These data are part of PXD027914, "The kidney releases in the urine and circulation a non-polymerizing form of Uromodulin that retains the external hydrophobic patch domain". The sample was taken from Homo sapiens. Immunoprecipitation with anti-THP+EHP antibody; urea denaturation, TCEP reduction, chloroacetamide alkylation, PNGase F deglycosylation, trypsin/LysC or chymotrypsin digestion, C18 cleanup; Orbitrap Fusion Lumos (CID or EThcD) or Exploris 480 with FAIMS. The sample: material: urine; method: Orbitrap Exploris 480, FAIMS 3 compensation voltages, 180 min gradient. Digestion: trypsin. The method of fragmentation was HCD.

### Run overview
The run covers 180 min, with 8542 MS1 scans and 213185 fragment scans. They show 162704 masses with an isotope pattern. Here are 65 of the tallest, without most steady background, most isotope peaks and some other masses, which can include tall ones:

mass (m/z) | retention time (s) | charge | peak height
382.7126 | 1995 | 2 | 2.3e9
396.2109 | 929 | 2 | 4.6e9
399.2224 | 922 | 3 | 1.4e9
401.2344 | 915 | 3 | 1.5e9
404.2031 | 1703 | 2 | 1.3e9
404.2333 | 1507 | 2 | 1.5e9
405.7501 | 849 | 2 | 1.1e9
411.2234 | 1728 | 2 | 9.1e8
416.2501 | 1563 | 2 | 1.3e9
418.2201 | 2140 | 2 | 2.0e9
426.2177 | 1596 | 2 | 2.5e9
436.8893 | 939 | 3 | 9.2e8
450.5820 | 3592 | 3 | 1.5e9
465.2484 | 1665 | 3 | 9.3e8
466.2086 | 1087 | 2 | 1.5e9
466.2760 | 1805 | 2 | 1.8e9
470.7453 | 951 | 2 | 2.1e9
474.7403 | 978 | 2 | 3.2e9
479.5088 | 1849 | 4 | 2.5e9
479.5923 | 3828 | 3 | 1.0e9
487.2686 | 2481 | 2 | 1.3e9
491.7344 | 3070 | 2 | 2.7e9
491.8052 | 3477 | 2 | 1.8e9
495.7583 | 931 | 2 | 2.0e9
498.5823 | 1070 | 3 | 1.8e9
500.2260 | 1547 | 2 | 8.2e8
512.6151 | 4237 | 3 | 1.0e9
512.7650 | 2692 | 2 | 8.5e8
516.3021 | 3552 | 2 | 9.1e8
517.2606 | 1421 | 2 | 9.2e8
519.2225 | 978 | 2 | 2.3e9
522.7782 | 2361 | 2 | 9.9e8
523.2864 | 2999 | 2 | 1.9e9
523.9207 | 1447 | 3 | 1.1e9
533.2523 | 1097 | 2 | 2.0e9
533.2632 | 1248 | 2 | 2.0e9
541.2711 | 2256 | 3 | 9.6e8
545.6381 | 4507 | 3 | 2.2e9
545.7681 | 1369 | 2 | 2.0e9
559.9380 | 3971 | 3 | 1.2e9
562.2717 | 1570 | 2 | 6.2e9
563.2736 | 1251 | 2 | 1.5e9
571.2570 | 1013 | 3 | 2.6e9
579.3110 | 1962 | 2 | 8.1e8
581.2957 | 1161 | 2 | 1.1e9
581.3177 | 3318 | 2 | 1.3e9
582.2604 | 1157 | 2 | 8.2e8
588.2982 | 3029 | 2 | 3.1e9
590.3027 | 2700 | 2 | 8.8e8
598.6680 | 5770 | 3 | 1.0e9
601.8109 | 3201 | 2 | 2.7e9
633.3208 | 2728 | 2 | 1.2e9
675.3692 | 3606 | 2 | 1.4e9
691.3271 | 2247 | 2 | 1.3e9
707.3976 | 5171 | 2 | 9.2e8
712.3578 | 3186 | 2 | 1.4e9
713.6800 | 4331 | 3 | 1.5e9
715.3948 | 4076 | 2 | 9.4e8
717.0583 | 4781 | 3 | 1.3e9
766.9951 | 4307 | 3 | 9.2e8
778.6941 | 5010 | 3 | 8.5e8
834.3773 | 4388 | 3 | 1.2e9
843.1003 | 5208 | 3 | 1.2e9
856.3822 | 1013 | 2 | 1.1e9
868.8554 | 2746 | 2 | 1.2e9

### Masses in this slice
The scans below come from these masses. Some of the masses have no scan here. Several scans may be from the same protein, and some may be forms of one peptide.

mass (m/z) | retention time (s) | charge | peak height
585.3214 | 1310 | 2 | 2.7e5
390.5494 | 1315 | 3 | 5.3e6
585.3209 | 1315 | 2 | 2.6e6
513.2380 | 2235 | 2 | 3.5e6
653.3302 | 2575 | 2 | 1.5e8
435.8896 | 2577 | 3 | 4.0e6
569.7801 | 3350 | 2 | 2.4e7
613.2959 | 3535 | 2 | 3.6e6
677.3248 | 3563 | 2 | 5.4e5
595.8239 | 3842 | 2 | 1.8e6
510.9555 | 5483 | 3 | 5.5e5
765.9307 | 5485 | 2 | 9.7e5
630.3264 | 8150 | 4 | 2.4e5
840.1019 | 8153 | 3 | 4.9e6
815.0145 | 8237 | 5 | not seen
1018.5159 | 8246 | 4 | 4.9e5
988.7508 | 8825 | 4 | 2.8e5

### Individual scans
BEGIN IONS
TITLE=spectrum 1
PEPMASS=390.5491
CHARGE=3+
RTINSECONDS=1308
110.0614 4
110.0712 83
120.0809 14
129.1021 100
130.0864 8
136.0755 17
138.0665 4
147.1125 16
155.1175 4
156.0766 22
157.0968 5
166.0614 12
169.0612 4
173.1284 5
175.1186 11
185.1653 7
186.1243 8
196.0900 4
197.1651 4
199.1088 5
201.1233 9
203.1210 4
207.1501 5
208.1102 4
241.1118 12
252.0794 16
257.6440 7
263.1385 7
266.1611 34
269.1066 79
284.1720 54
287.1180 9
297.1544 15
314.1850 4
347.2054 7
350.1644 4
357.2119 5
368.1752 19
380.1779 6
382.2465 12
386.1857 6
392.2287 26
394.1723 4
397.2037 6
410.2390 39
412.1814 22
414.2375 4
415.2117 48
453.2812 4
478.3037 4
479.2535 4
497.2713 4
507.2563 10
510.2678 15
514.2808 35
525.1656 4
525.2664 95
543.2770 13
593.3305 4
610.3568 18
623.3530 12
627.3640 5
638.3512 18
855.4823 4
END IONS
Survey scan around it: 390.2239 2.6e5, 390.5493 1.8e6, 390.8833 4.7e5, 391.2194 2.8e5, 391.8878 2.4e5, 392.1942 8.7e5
Marked peaks:
y1	147.11
y2	284.17
y3	415.21
y3²⁺	208.11
y4	514.28
y4²⁺	257.64
y5	627.36
y5²⁺	314.19
y7	855.48
b5	543.28
y1-H2O	129.10
y1-NH3	130.09
y2-H2O	266.16
y3-H2O	397.20
b2-H2O	169.06
b3-H2O	297.15
b4-H2O	410.24
b5-H2O	525.27
b5-H2O²⁺	263.14
b6-H2O	638.35
int(GK)	186.12
int(MH-CO)	241.11
int(MH)	269.11
int(KLD)	357.21
int(VMH)	368.18
int(GKLD)	414.24
immonium H	110.07
Sequences that fit:
  EGKLDIVMHK, 0.99
Source protein: Olfactomedin-4 (OLFM4, Q6UX06)

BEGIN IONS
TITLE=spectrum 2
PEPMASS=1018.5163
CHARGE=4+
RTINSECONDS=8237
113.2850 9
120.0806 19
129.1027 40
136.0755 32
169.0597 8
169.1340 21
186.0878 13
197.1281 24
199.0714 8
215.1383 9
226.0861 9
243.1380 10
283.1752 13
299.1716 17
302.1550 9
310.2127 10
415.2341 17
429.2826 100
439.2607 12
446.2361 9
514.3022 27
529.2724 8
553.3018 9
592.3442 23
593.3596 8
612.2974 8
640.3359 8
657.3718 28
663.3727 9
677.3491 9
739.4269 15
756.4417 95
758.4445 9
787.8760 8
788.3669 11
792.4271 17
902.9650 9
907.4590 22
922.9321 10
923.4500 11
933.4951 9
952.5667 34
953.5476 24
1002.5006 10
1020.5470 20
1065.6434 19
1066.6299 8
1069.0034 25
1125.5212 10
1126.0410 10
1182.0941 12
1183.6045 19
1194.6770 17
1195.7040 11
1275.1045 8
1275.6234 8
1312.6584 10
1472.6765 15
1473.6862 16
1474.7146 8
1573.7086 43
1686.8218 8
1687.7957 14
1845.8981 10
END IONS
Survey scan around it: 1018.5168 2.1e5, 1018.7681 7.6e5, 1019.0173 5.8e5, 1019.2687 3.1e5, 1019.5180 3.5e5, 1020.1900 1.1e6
Marked peaks:
y4	429.28
y5	592.34
y6	663.37
y7	792.43
y8	907.46
y9	1020.55
y10	1183.60
y11	1312.66
y12	1472.68
y13	1573.71
y14	1686.82
y16²⁺	922.93
y18²⁺	1069.00
y19²⁺	1125.52
y20²⁺	1182.09
b6	657.37
b7	756.44
b9	952.57
b10	1065.64
b11	1194.68
y1-H2O	129.10
b6-NH3	640.34
b7-NH3	739.43
int(VP-CO)	169.13
int(QG)	186.09
int(VP)	197.13
int(IT)	215.14
int(PGK)	283.18
int(GQL)	299.17
int(LVP)	310.21
int(PFGL)	415.23
int(PFGLV)	514.30
int(PVLEN)	553.30
immonium F	120.08
immonium Y	136.08
y12+i	1473.69
Sequences that fit:
  KNPFGLVPVLENSQGQLIYESAITC[Carbamidomethyl]EYLDEAYPGKK, 0.99
Source protein: Glutathione S-transferase omega-1 (GSTO1, P78417)

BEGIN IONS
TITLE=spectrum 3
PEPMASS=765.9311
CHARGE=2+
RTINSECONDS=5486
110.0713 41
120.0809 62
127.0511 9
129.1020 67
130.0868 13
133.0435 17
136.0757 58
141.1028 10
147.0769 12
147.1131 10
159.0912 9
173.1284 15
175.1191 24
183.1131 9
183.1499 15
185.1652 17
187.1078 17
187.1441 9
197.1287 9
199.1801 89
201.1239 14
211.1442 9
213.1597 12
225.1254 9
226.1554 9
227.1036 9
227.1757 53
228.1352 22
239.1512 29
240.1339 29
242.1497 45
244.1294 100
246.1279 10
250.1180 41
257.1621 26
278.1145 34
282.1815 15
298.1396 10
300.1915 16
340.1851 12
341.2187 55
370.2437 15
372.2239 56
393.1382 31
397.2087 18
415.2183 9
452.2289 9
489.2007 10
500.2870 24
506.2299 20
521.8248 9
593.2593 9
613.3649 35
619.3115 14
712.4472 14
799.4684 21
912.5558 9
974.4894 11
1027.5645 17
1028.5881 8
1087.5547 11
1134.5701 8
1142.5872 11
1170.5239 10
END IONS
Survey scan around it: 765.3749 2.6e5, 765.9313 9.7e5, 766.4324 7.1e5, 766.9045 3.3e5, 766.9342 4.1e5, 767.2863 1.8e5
Marked peaks:
y1	147.08
y2	244.13
y3	372.22
y4	500.29
y5	613.36
y6	712.45
y7	799.47
y8	912.56
y9	1027.56
b2	227.18
b3	341.22
b5	619.31
y2-NH3	227.10
a2	199.18
int(LSV-H2O)	282.18
int(LSV)	300.19
int(LQK)	370.24
int(NYD)	393.14
int(DLSV)	415.22
immonium Y	136.08
Sequences that fit:
  LLNYDLSVLQKPQ, 0.99
Source protein: Olfactomedin-4 (OLFM4, Q6UX06)

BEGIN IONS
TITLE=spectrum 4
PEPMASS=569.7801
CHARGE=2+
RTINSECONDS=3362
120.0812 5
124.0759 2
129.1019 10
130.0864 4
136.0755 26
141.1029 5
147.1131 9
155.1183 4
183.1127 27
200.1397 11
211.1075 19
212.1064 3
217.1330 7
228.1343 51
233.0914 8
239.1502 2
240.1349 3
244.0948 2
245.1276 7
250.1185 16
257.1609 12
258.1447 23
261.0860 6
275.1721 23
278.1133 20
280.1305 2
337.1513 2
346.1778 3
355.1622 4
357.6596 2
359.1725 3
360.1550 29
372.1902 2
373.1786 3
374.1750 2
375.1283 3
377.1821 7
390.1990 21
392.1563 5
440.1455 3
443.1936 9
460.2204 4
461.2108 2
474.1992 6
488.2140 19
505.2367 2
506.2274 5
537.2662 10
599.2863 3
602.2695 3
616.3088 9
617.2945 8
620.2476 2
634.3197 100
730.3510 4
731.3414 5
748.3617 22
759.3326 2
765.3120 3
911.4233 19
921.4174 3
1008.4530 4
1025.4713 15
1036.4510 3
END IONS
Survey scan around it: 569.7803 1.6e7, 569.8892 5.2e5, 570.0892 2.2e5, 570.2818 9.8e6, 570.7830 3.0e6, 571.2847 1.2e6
Marked peaks:
y1	147.11
y2	275.17
y3	390.20
y4	537.27
y5	634.32
y6	748.36
y7	911.42
y8	1025.47
b2	228.13
b4	505.24
y1-H2O	129.10
y1-NH3	130.09
y2-H2O	257.16
y2-NH3	258.14
y3-H2O	372.19
y5-H2O	616.31
y5-NH3	617.29
y6-H2O	730.35
y8-NH3	1008.45
b2-NH3	211.11
b3-NH3	374.18
b4-NH3	488.21
a2	200.14
int(PF-CO)	217.13
int(DQ)	244.09
int(PF)	245.13
int(NY-CO)	250.12
int(NY)	278.11
int(NPF)	359.17
int(PFD)	360.16
int(NYN)	392.16
int(NPFD)	474.20
immonium F	120.08
immonium Y	136.08
Sequences that fit:
  INYNPFDQK, 0.99
Source protein: Olfactomedin-4 (OLFM4, Q6UX06)

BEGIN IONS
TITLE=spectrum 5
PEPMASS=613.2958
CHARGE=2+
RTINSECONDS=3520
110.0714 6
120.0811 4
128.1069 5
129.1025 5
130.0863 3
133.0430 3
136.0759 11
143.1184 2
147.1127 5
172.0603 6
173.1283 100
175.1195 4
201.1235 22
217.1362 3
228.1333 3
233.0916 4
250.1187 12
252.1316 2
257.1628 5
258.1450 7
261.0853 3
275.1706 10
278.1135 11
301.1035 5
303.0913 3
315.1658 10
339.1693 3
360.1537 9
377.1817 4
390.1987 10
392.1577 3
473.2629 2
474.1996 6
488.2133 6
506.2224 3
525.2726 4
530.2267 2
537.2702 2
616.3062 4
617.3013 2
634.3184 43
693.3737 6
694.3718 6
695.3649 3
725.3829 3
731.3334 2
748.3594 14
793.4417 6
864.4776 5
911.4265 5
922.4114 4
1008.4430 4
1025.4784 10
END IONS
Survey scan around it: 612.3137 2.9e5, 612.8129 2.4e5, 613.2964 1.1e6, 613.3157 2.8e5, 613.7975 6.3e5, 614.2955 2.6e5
Against scan 4, the neutral mass is about 87.03 Da heavier. Shared peaks include scan 4's y1, y2, y3, y4, y5, y6, y7 and y8. Shifted by that mass: scan 4's b2 to 315.17 (b3 here).
Marked peaks:
y1	147.11
y2	275.17
y3	390.20
y4	537.27
y5	634.32
y6	748.36
y7	911.43
y8	1025.48
b2	201.12
b3	315.17
y1-H2O	129.10
y1-NH3	130.09
y2-H2O	257.16
y2-NH3	258.15
y5-H2O	616.31
y6-NH3	731.33
y8-NH3	1008.44
a2	173.13
int(IN)	228.13
int(NY-CO)	250.12
int(NY)	278.11
int(PFD)	360.15
int(NYN)	392.16
int(NPFD)	474.20
int(PFDQ)	488.21
immonium F	120.08
immonium Y	136.08
Sequences that fit:
  SINYNPFDQK, 0.99
Source protein: Olfactomedin-4 (OLFM4, Q6UX06)

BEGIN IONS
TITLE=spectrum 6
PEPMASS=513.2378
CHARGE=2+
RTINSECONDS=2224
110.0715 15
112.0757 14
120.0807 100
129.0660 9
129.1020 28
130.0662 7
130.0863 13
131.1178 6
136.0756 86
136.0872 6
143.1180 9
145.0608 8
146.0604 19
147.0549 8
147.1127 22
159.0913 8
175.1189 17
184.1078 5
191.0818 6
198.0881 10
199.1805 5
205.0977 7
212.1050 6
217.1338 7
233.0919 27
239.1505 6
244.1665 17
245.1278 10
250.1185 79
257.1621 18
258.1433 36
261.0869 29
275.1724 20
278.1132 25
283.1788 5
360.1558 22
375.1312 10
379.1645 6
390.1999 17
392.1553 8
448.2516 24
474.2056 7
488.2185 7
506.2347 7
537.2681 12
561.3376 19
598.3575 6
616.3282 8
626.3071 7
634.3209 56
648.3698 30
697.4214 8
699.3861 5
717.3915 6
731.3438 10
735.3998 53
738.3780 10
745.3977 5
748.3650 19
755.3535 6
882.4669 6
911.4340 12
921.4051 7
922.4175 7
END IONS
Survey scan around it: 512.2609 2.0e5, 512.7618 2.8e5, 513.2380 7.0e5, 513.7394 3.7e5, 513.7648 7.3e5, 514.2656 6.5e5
Against scan 4, the neutral mass is about 113.08 Da lighter. Recurring here: scan 4's y1, y2, y3, y4, y5, y6 and y7. Shifted by that mass: that scan's b4 to 392.16 (b3 here).
Marked peaks:
y1	147.11
y2	275.17
y3	390.20
y4	537.27
y5	634.32
y6	748.37
y7	911.43
b2	278.11
b3	392.16
y1-H2O	129.10
y1-NH3	130.09
y2-H2O	257.16
y2-NH3	258.14
y6-NH3	731.34
b2-NH3	261.09
b3-NH3	375.13
a2	250.12
int(NP-CO)	184.11
int(NP)	212.11
int(PF-CO)	217.13
int(PF)	245.13
int(PFD)	360.16
int(PFDQ)	488.22
immonium F	120.08
immonium Y	136.08
Sequences that fit:
  NYNPFDQK, 0.99
Source protein: Olfactomedin-4 (OLFM4, Q6UX06)

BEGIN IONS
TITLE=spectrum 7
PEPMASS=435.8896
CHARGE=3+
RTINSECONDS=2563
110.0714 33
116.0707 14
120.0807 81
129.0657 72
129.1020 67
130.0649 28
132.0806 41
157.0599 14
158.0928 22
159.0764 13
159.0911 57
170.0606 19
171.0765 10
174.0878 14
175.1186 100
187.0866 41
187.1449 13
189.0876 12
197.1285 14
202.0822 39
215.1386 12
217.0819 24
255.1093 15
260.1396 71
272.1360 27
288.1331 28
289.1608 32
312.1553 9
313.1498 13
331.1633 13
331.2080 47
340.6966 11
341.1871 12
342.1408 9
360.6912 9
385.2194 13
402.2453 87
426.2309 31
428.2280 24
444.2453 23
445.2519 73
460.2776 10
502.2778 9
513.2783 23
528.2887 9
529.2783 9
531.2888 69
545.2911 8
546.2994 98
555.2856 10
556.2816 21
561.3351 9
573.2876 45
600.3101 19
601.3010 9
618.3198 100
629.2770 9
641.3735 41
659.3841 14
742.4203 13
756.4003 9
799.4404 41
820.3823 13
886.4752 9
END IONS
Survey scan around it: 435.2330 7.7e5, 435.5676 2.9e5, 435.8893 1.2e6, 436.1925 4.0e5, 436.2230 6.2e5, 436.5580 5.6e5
Marked peaks:
y1	175.12
y3	331.21
y4	445.25
y5	546.30
y6	659.38
b2	288.13
y1-NH3	158.09
y4-NH3	428.23
y5-H2O	528.29
y5-NH3	529.28
y6-H2O	641.37
y7-H2O	742.42
y8-H2O	799.44
y9-H2O	886.48
a2	260.14
immonium W	159.09
Sequences that fit:
  TWNSGTLTNGVR, 0.99

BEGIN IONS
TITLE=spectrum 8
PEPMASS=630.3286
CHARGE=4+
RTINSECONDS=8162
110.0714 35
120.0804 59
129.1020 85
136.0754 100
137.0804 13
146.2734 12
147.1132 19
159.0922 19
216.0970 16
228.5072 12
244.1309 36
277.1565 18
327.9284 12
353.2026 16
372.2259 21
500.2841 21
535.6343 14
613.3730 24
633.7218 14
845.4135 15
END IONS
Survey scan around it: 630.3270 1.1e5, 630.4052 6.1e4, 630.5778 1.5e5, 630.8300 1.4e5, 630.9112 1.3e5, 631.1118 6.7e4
Relative to scan 3, the neutral mass is about 987.44 Da heavier. The peaks in common include scan 3's y2, y3, y4 and y5.
Marked peaks:
y2	244.13
y3	372.23
y4	500.28
y5	613.37
b2	277.16
immonium Y	136.08
immonium Y+i	137.08
Sequences that fit:
  LYVYNDGYLLNYDLSVLQKPQ, 0.90
Source protein: Olfactomedin-4 (OLFM4, Q6UX06)

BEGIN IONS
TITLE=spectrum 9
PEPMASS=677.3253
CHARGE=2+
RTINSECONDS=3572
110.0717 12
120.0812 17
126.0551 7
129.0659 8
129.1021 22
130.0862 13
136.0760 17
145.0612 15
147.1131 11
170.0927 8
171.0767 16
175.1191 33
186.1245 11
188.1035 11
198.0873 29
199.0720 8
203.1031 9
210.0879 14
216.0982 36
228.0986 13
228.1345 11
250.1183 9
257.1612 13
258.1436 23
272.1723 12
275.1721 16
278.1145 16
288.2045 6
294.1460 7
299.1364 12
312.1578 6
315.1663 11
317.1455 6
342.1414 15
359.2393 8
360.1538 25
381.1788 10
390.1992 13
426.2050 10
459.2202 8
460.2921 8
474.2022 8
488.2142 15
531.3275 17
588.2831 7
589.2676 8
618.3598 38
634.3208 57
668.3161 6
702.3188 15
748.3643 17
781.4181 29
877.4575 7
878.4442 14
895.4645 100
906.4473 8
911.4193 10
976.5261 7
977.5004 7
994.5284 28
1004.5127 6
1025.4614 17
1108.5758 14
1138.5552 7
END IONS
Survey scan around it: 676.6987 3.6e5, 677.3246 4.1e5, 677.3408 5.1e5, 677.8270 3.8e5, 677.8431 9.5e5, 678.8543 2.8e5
Relative to scan 5, this peptide measures about 128.06 Da heavier. Recurring here: that scan's y1, y2, y3, y5, y6, y7 and y8.
Marked peaks:
y1	147.11
y2	275.17
y3	390.20
y5	634.32
y6	748.36
y7	911.42
y8	1025.46
y9	1138.56
b2	216.10
y1-H2O	129.10
y1-NH3	130.09
y2-H2O	257.16
y2-NH3	258.14
b2-H2O	198.09
b2-NH3	199.07
b3-NH3	312.16
b5-H2O	588.28
b5-NH3	589.27
b6-H2O	702.32
a2	188.10
parent-H2O²⁺	668.32
int(SIN)	315.17
int(PFD)	360.15
int(NPFD)	474.20
int(PFDQ)	488.21
immonium F	120.08
immonium Y	136.08
Sequences that fit:
  QSINYNPFDQK, 0.99
Source protein: Olfactomedin-4 (OLFM4, Q6UX06)

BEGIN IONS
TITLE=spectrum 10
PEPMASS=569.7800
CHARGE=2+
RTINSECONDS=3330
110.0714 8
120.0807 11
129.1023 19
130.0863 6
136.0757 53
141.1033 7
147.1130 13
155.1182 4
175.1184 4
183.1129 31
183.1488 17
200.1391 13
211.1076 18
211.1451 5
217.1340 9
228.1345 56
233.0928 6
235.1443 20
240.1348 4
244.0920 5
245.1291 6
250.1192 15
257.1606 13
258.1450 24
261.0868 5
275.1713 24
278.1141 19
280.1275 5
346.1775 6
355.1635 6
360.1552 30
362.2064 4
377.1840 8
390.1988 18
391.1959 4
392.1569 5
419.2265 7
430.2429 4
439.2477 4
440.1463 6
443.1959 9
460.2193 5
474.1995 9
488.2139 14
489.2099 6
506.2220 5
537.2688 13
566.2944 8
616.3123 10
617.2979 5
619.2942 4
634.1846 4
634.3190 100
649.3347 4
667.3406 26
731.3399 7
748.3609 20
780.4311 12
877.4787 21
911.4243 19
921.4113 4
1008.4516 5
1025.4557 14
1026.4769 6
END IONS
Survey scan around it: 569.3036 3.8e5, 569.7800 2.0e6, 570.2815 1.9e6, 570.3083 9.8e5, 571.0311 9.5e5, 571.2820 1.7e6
Same precursor as scan 4. Shared peaks include scan 4's b2, y1, y2, y3, y4, y5, y6 and y7.
Marked peaks:
y1	147.11
y2	275.17
y3	390.20
y4	537.27
y5	634.32
y6	748.36
y7	911.42
b2	228.13
b3	391.20
y1-H2O	129.10
y1-NH3	130.09
y2-H2O	257.16
y2-NH3	258.15
y5-H2O	616.31
y5-NH3	617.30
y8-NH3	1008.45
b2-NH3	211.11
b4-NH3	488.21
a2	200.14
int(PF-CO)	217.13
int(DQ)	244.09
int(PF)	245.13
int(NY-CO)	250.12
int(NY)	278.11
int(PFD)	360.16
int(NYN)	392.16
int(NPFD)	474.20
int(NYNP)	489.21
immonium F	120.08
immonium Y	136.08
Sequences that fit:
  INYNPFDQK, 0.99
Source protein: Olfactomedin-4 (OLFM4, Q6UX06)

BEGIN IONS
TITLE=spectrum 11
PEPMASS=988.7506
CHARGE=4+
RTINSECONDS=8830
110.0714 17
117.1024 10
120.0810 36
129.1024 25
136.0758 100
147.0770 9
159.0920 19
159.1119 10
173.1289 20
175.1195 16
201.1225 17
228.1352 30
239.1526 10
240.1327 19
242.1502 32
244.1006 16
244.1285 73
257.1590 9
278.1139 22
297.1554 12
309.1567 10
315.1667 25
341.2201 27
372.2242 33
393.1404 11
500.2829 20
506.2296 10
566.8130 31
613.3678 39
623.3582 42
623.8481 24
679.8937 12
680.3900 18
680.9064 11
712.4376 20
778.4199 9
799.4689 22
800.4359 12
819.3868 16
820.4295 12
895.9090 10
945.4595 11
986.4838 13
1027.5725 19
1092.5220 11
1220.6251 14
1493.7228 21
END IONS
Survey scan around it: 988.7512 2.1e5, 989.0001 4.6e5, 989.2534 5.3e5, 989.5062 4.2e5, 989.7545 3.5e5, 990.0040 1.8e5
Relative to scan 8, the neutral mass is about 1433.69 Da heavier. Recurring here: that scan's y2, y3, y4 and y5.
Marked peaks:
y1	147.08
y2	244.13
y3	372.22
y4	500.28
y5	613.37
y6	712.44
y7	799.47
y9	1027.57
b2	228.14
b3	315.17
b3-H2O	297.16
b18-H2O²⁺	1092.52
int(SI-CO)	173.13
int(SI)	201.12
int(LQ)	242.15
int(QK)	257.16
int(NY)	278.11
int(LLN)	341.22
int(YND)	393.14
immonium F	120.08
immonium Y	136.08
Sequences that fit:
  VQSINYNPFDQKLYVYNDGYLLNYDLSVLQKPQ, 0.90
Source protein: Olfactomedin-4 (OLFM4, Q6UX06)

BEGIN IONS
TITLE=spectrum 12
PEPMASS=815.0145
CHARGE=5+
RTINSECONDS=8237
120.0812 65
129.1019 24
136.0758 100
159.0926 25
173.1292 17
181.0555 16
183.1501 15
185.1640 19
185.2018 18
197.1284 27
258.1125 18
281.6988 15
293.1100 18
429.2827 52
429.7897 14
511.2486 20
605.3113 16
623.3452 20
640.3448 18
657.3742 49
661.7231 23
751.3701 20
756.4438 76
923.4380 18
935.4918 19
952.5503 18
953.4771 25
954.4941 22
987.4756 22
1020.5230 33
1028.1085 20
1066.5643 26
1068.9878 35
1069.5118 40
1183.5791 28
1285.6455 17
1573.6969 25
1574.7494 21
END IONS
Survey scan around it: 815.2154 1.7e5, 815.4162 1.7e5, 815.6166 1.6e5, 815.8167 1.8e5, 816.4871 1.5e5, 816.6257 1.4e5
The same neutral mass as scan 2, at another charge and at about the same time. The peaks in common include that scan's b6, b7, b9, y4, y10, y13 and y18²⁺.
Marked peaks:
y4	429.28
y9	1020.52
y10	1183.58
y13	1573.70
y17²⁺	987.48
y18²⁺	1068.99
b6	657.37
b7	756.44
b9	952.55
y1-H2O	129.10
b6-NH3	640.34
int(VP)	197.13
int(YE)	293.11
immonium F	120.08
immonium Y	136.08
Sequences that fit:
  KNPFGLVPVLENSQGQLIYESAITC[Carbamidomethyl]EYLDEAYPGKK, 0.90
Source protein: Glutathione S-transferase omega-1 (GSTO1, P78417)

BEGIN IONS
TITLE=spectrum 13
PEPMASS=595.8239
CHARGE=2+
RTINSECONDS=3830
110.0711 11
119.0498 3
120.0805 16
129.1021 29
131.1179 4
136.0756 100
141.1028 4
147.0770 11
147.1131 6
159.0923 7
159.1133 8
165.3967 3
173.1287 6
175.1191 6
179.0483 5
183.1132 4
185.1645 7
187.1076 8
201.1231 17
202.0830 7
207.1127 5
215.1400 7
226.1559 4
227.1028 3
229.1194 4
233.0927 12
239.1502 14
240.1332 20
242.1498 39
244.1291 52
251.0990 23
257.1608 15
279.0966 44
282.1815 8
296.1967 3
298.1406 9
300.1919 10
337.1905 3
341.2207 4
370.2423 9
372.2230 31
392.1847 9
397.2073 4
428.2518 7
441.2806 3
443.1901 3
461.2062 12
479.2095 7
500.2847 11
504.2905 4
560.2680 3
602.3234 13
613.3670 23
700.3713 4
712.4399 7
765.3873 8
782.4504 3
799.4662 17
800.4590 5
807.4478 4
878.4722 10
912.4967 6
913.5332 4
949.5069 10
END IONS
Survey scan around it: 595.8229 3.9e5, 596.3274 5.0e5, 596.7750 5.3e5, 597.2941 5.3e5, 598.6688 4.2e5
Against scan 3, the neutral mass is about 340.21 Da lighter. Shared peaks include that scan's y1, y2, y3, y4, y5, y6 and y7. Moved by the same mass: that scan's b5 to 279.10 (b2 here).
Marked peaks:
y1	147.08
y2	244.13
y3	372.22
y4	500.28
y5	613.37
y6	712.44
y7	799.47
b2	279.10
b3	392.18
b4	479.21
y2-NH3	227.10
y7-NH3	782.45
b4-H2O	461.21
b5-H2O	560.27
a2	251.10
int(SV-CO)	159.11
int(LS-CO)	173.13
int(LS-H2O)	183.11
int(SV)	187.11
int(LS)	201.12
int(KP)	226.16
int(DL)	229.12
int(LQ)	242.15
int(QK)	257.16
int(LSV-H2O)	282.18
int(LSV)	300.19
int(VLQ)	341.22
int(LQK)	370.24
int(SVLQ)	428.25
immonium Y	136.08
Sequences that fit:
  YDLSVLQKPQ, 0.99
Source protein: Olfactomedin-4 (OLFM4, Q6UX06)

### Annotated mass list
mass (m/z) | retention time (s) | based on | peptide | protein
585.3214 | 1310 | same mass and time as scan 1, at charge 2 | EGKLDIVMHK | OLFM4
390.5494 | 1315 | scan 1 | EGKLDIVMHK | OLFM4
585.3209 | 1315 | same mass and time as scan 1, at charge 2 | EGKLDIVMHK | OLFM4
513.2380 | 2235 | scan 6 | NYNPFDQK | OLFM4
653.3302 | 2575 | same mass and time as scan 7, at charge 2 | TWNSGTLTNGVR | -
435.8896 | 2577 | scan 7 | TWNSGTLTNGVR | -
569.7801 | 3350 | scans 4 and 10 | INYNPFDQK | OLFM4
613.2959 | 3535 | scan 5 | SINYNPFDQK | OLFM4
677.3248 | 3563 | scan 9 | QSINYNPFDQK | OLFM4
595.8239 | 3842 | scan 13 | YDLSVLQKPQ | OLFM4
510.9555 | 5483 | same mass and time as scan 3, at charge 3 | LLNYDLSVLQKPQ | OLFM4
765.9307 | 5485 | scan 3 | LLNYDLSVLQKPQ | OLFM4
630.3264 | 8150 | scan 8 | LYVYNDGYLLNYDLSVLQKPQ | OLFM4
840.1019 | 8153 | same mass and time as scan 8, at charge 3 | LYVYNDGYLLNYDLSVLQKPQ | OLFM4
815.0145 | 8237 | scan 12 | KNPFGLVPVLENSQGQLIYESAITC[Carbamidomethyl]EYLDEAYPGKK | GSTO1
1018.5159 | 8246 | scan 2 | KNPFGLVPVLENSQGQLIYESAITC[Carbamidomethyl]EYLDEAYPGKK | GSTO1
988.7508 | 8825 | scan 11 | VQSINYNPFDQKLYVYNDGYLLNYDLSVLQKPQ | OLFM4

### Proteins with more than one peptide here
- Scans 1, 3, 4, 5, 6, 8, 9, 10, 11 and 13: 9 peptides of Olfactomedin-4 (OLFM4, Q6UX06). These scans cover residues 464-473 and 478-510 of its 510 residues.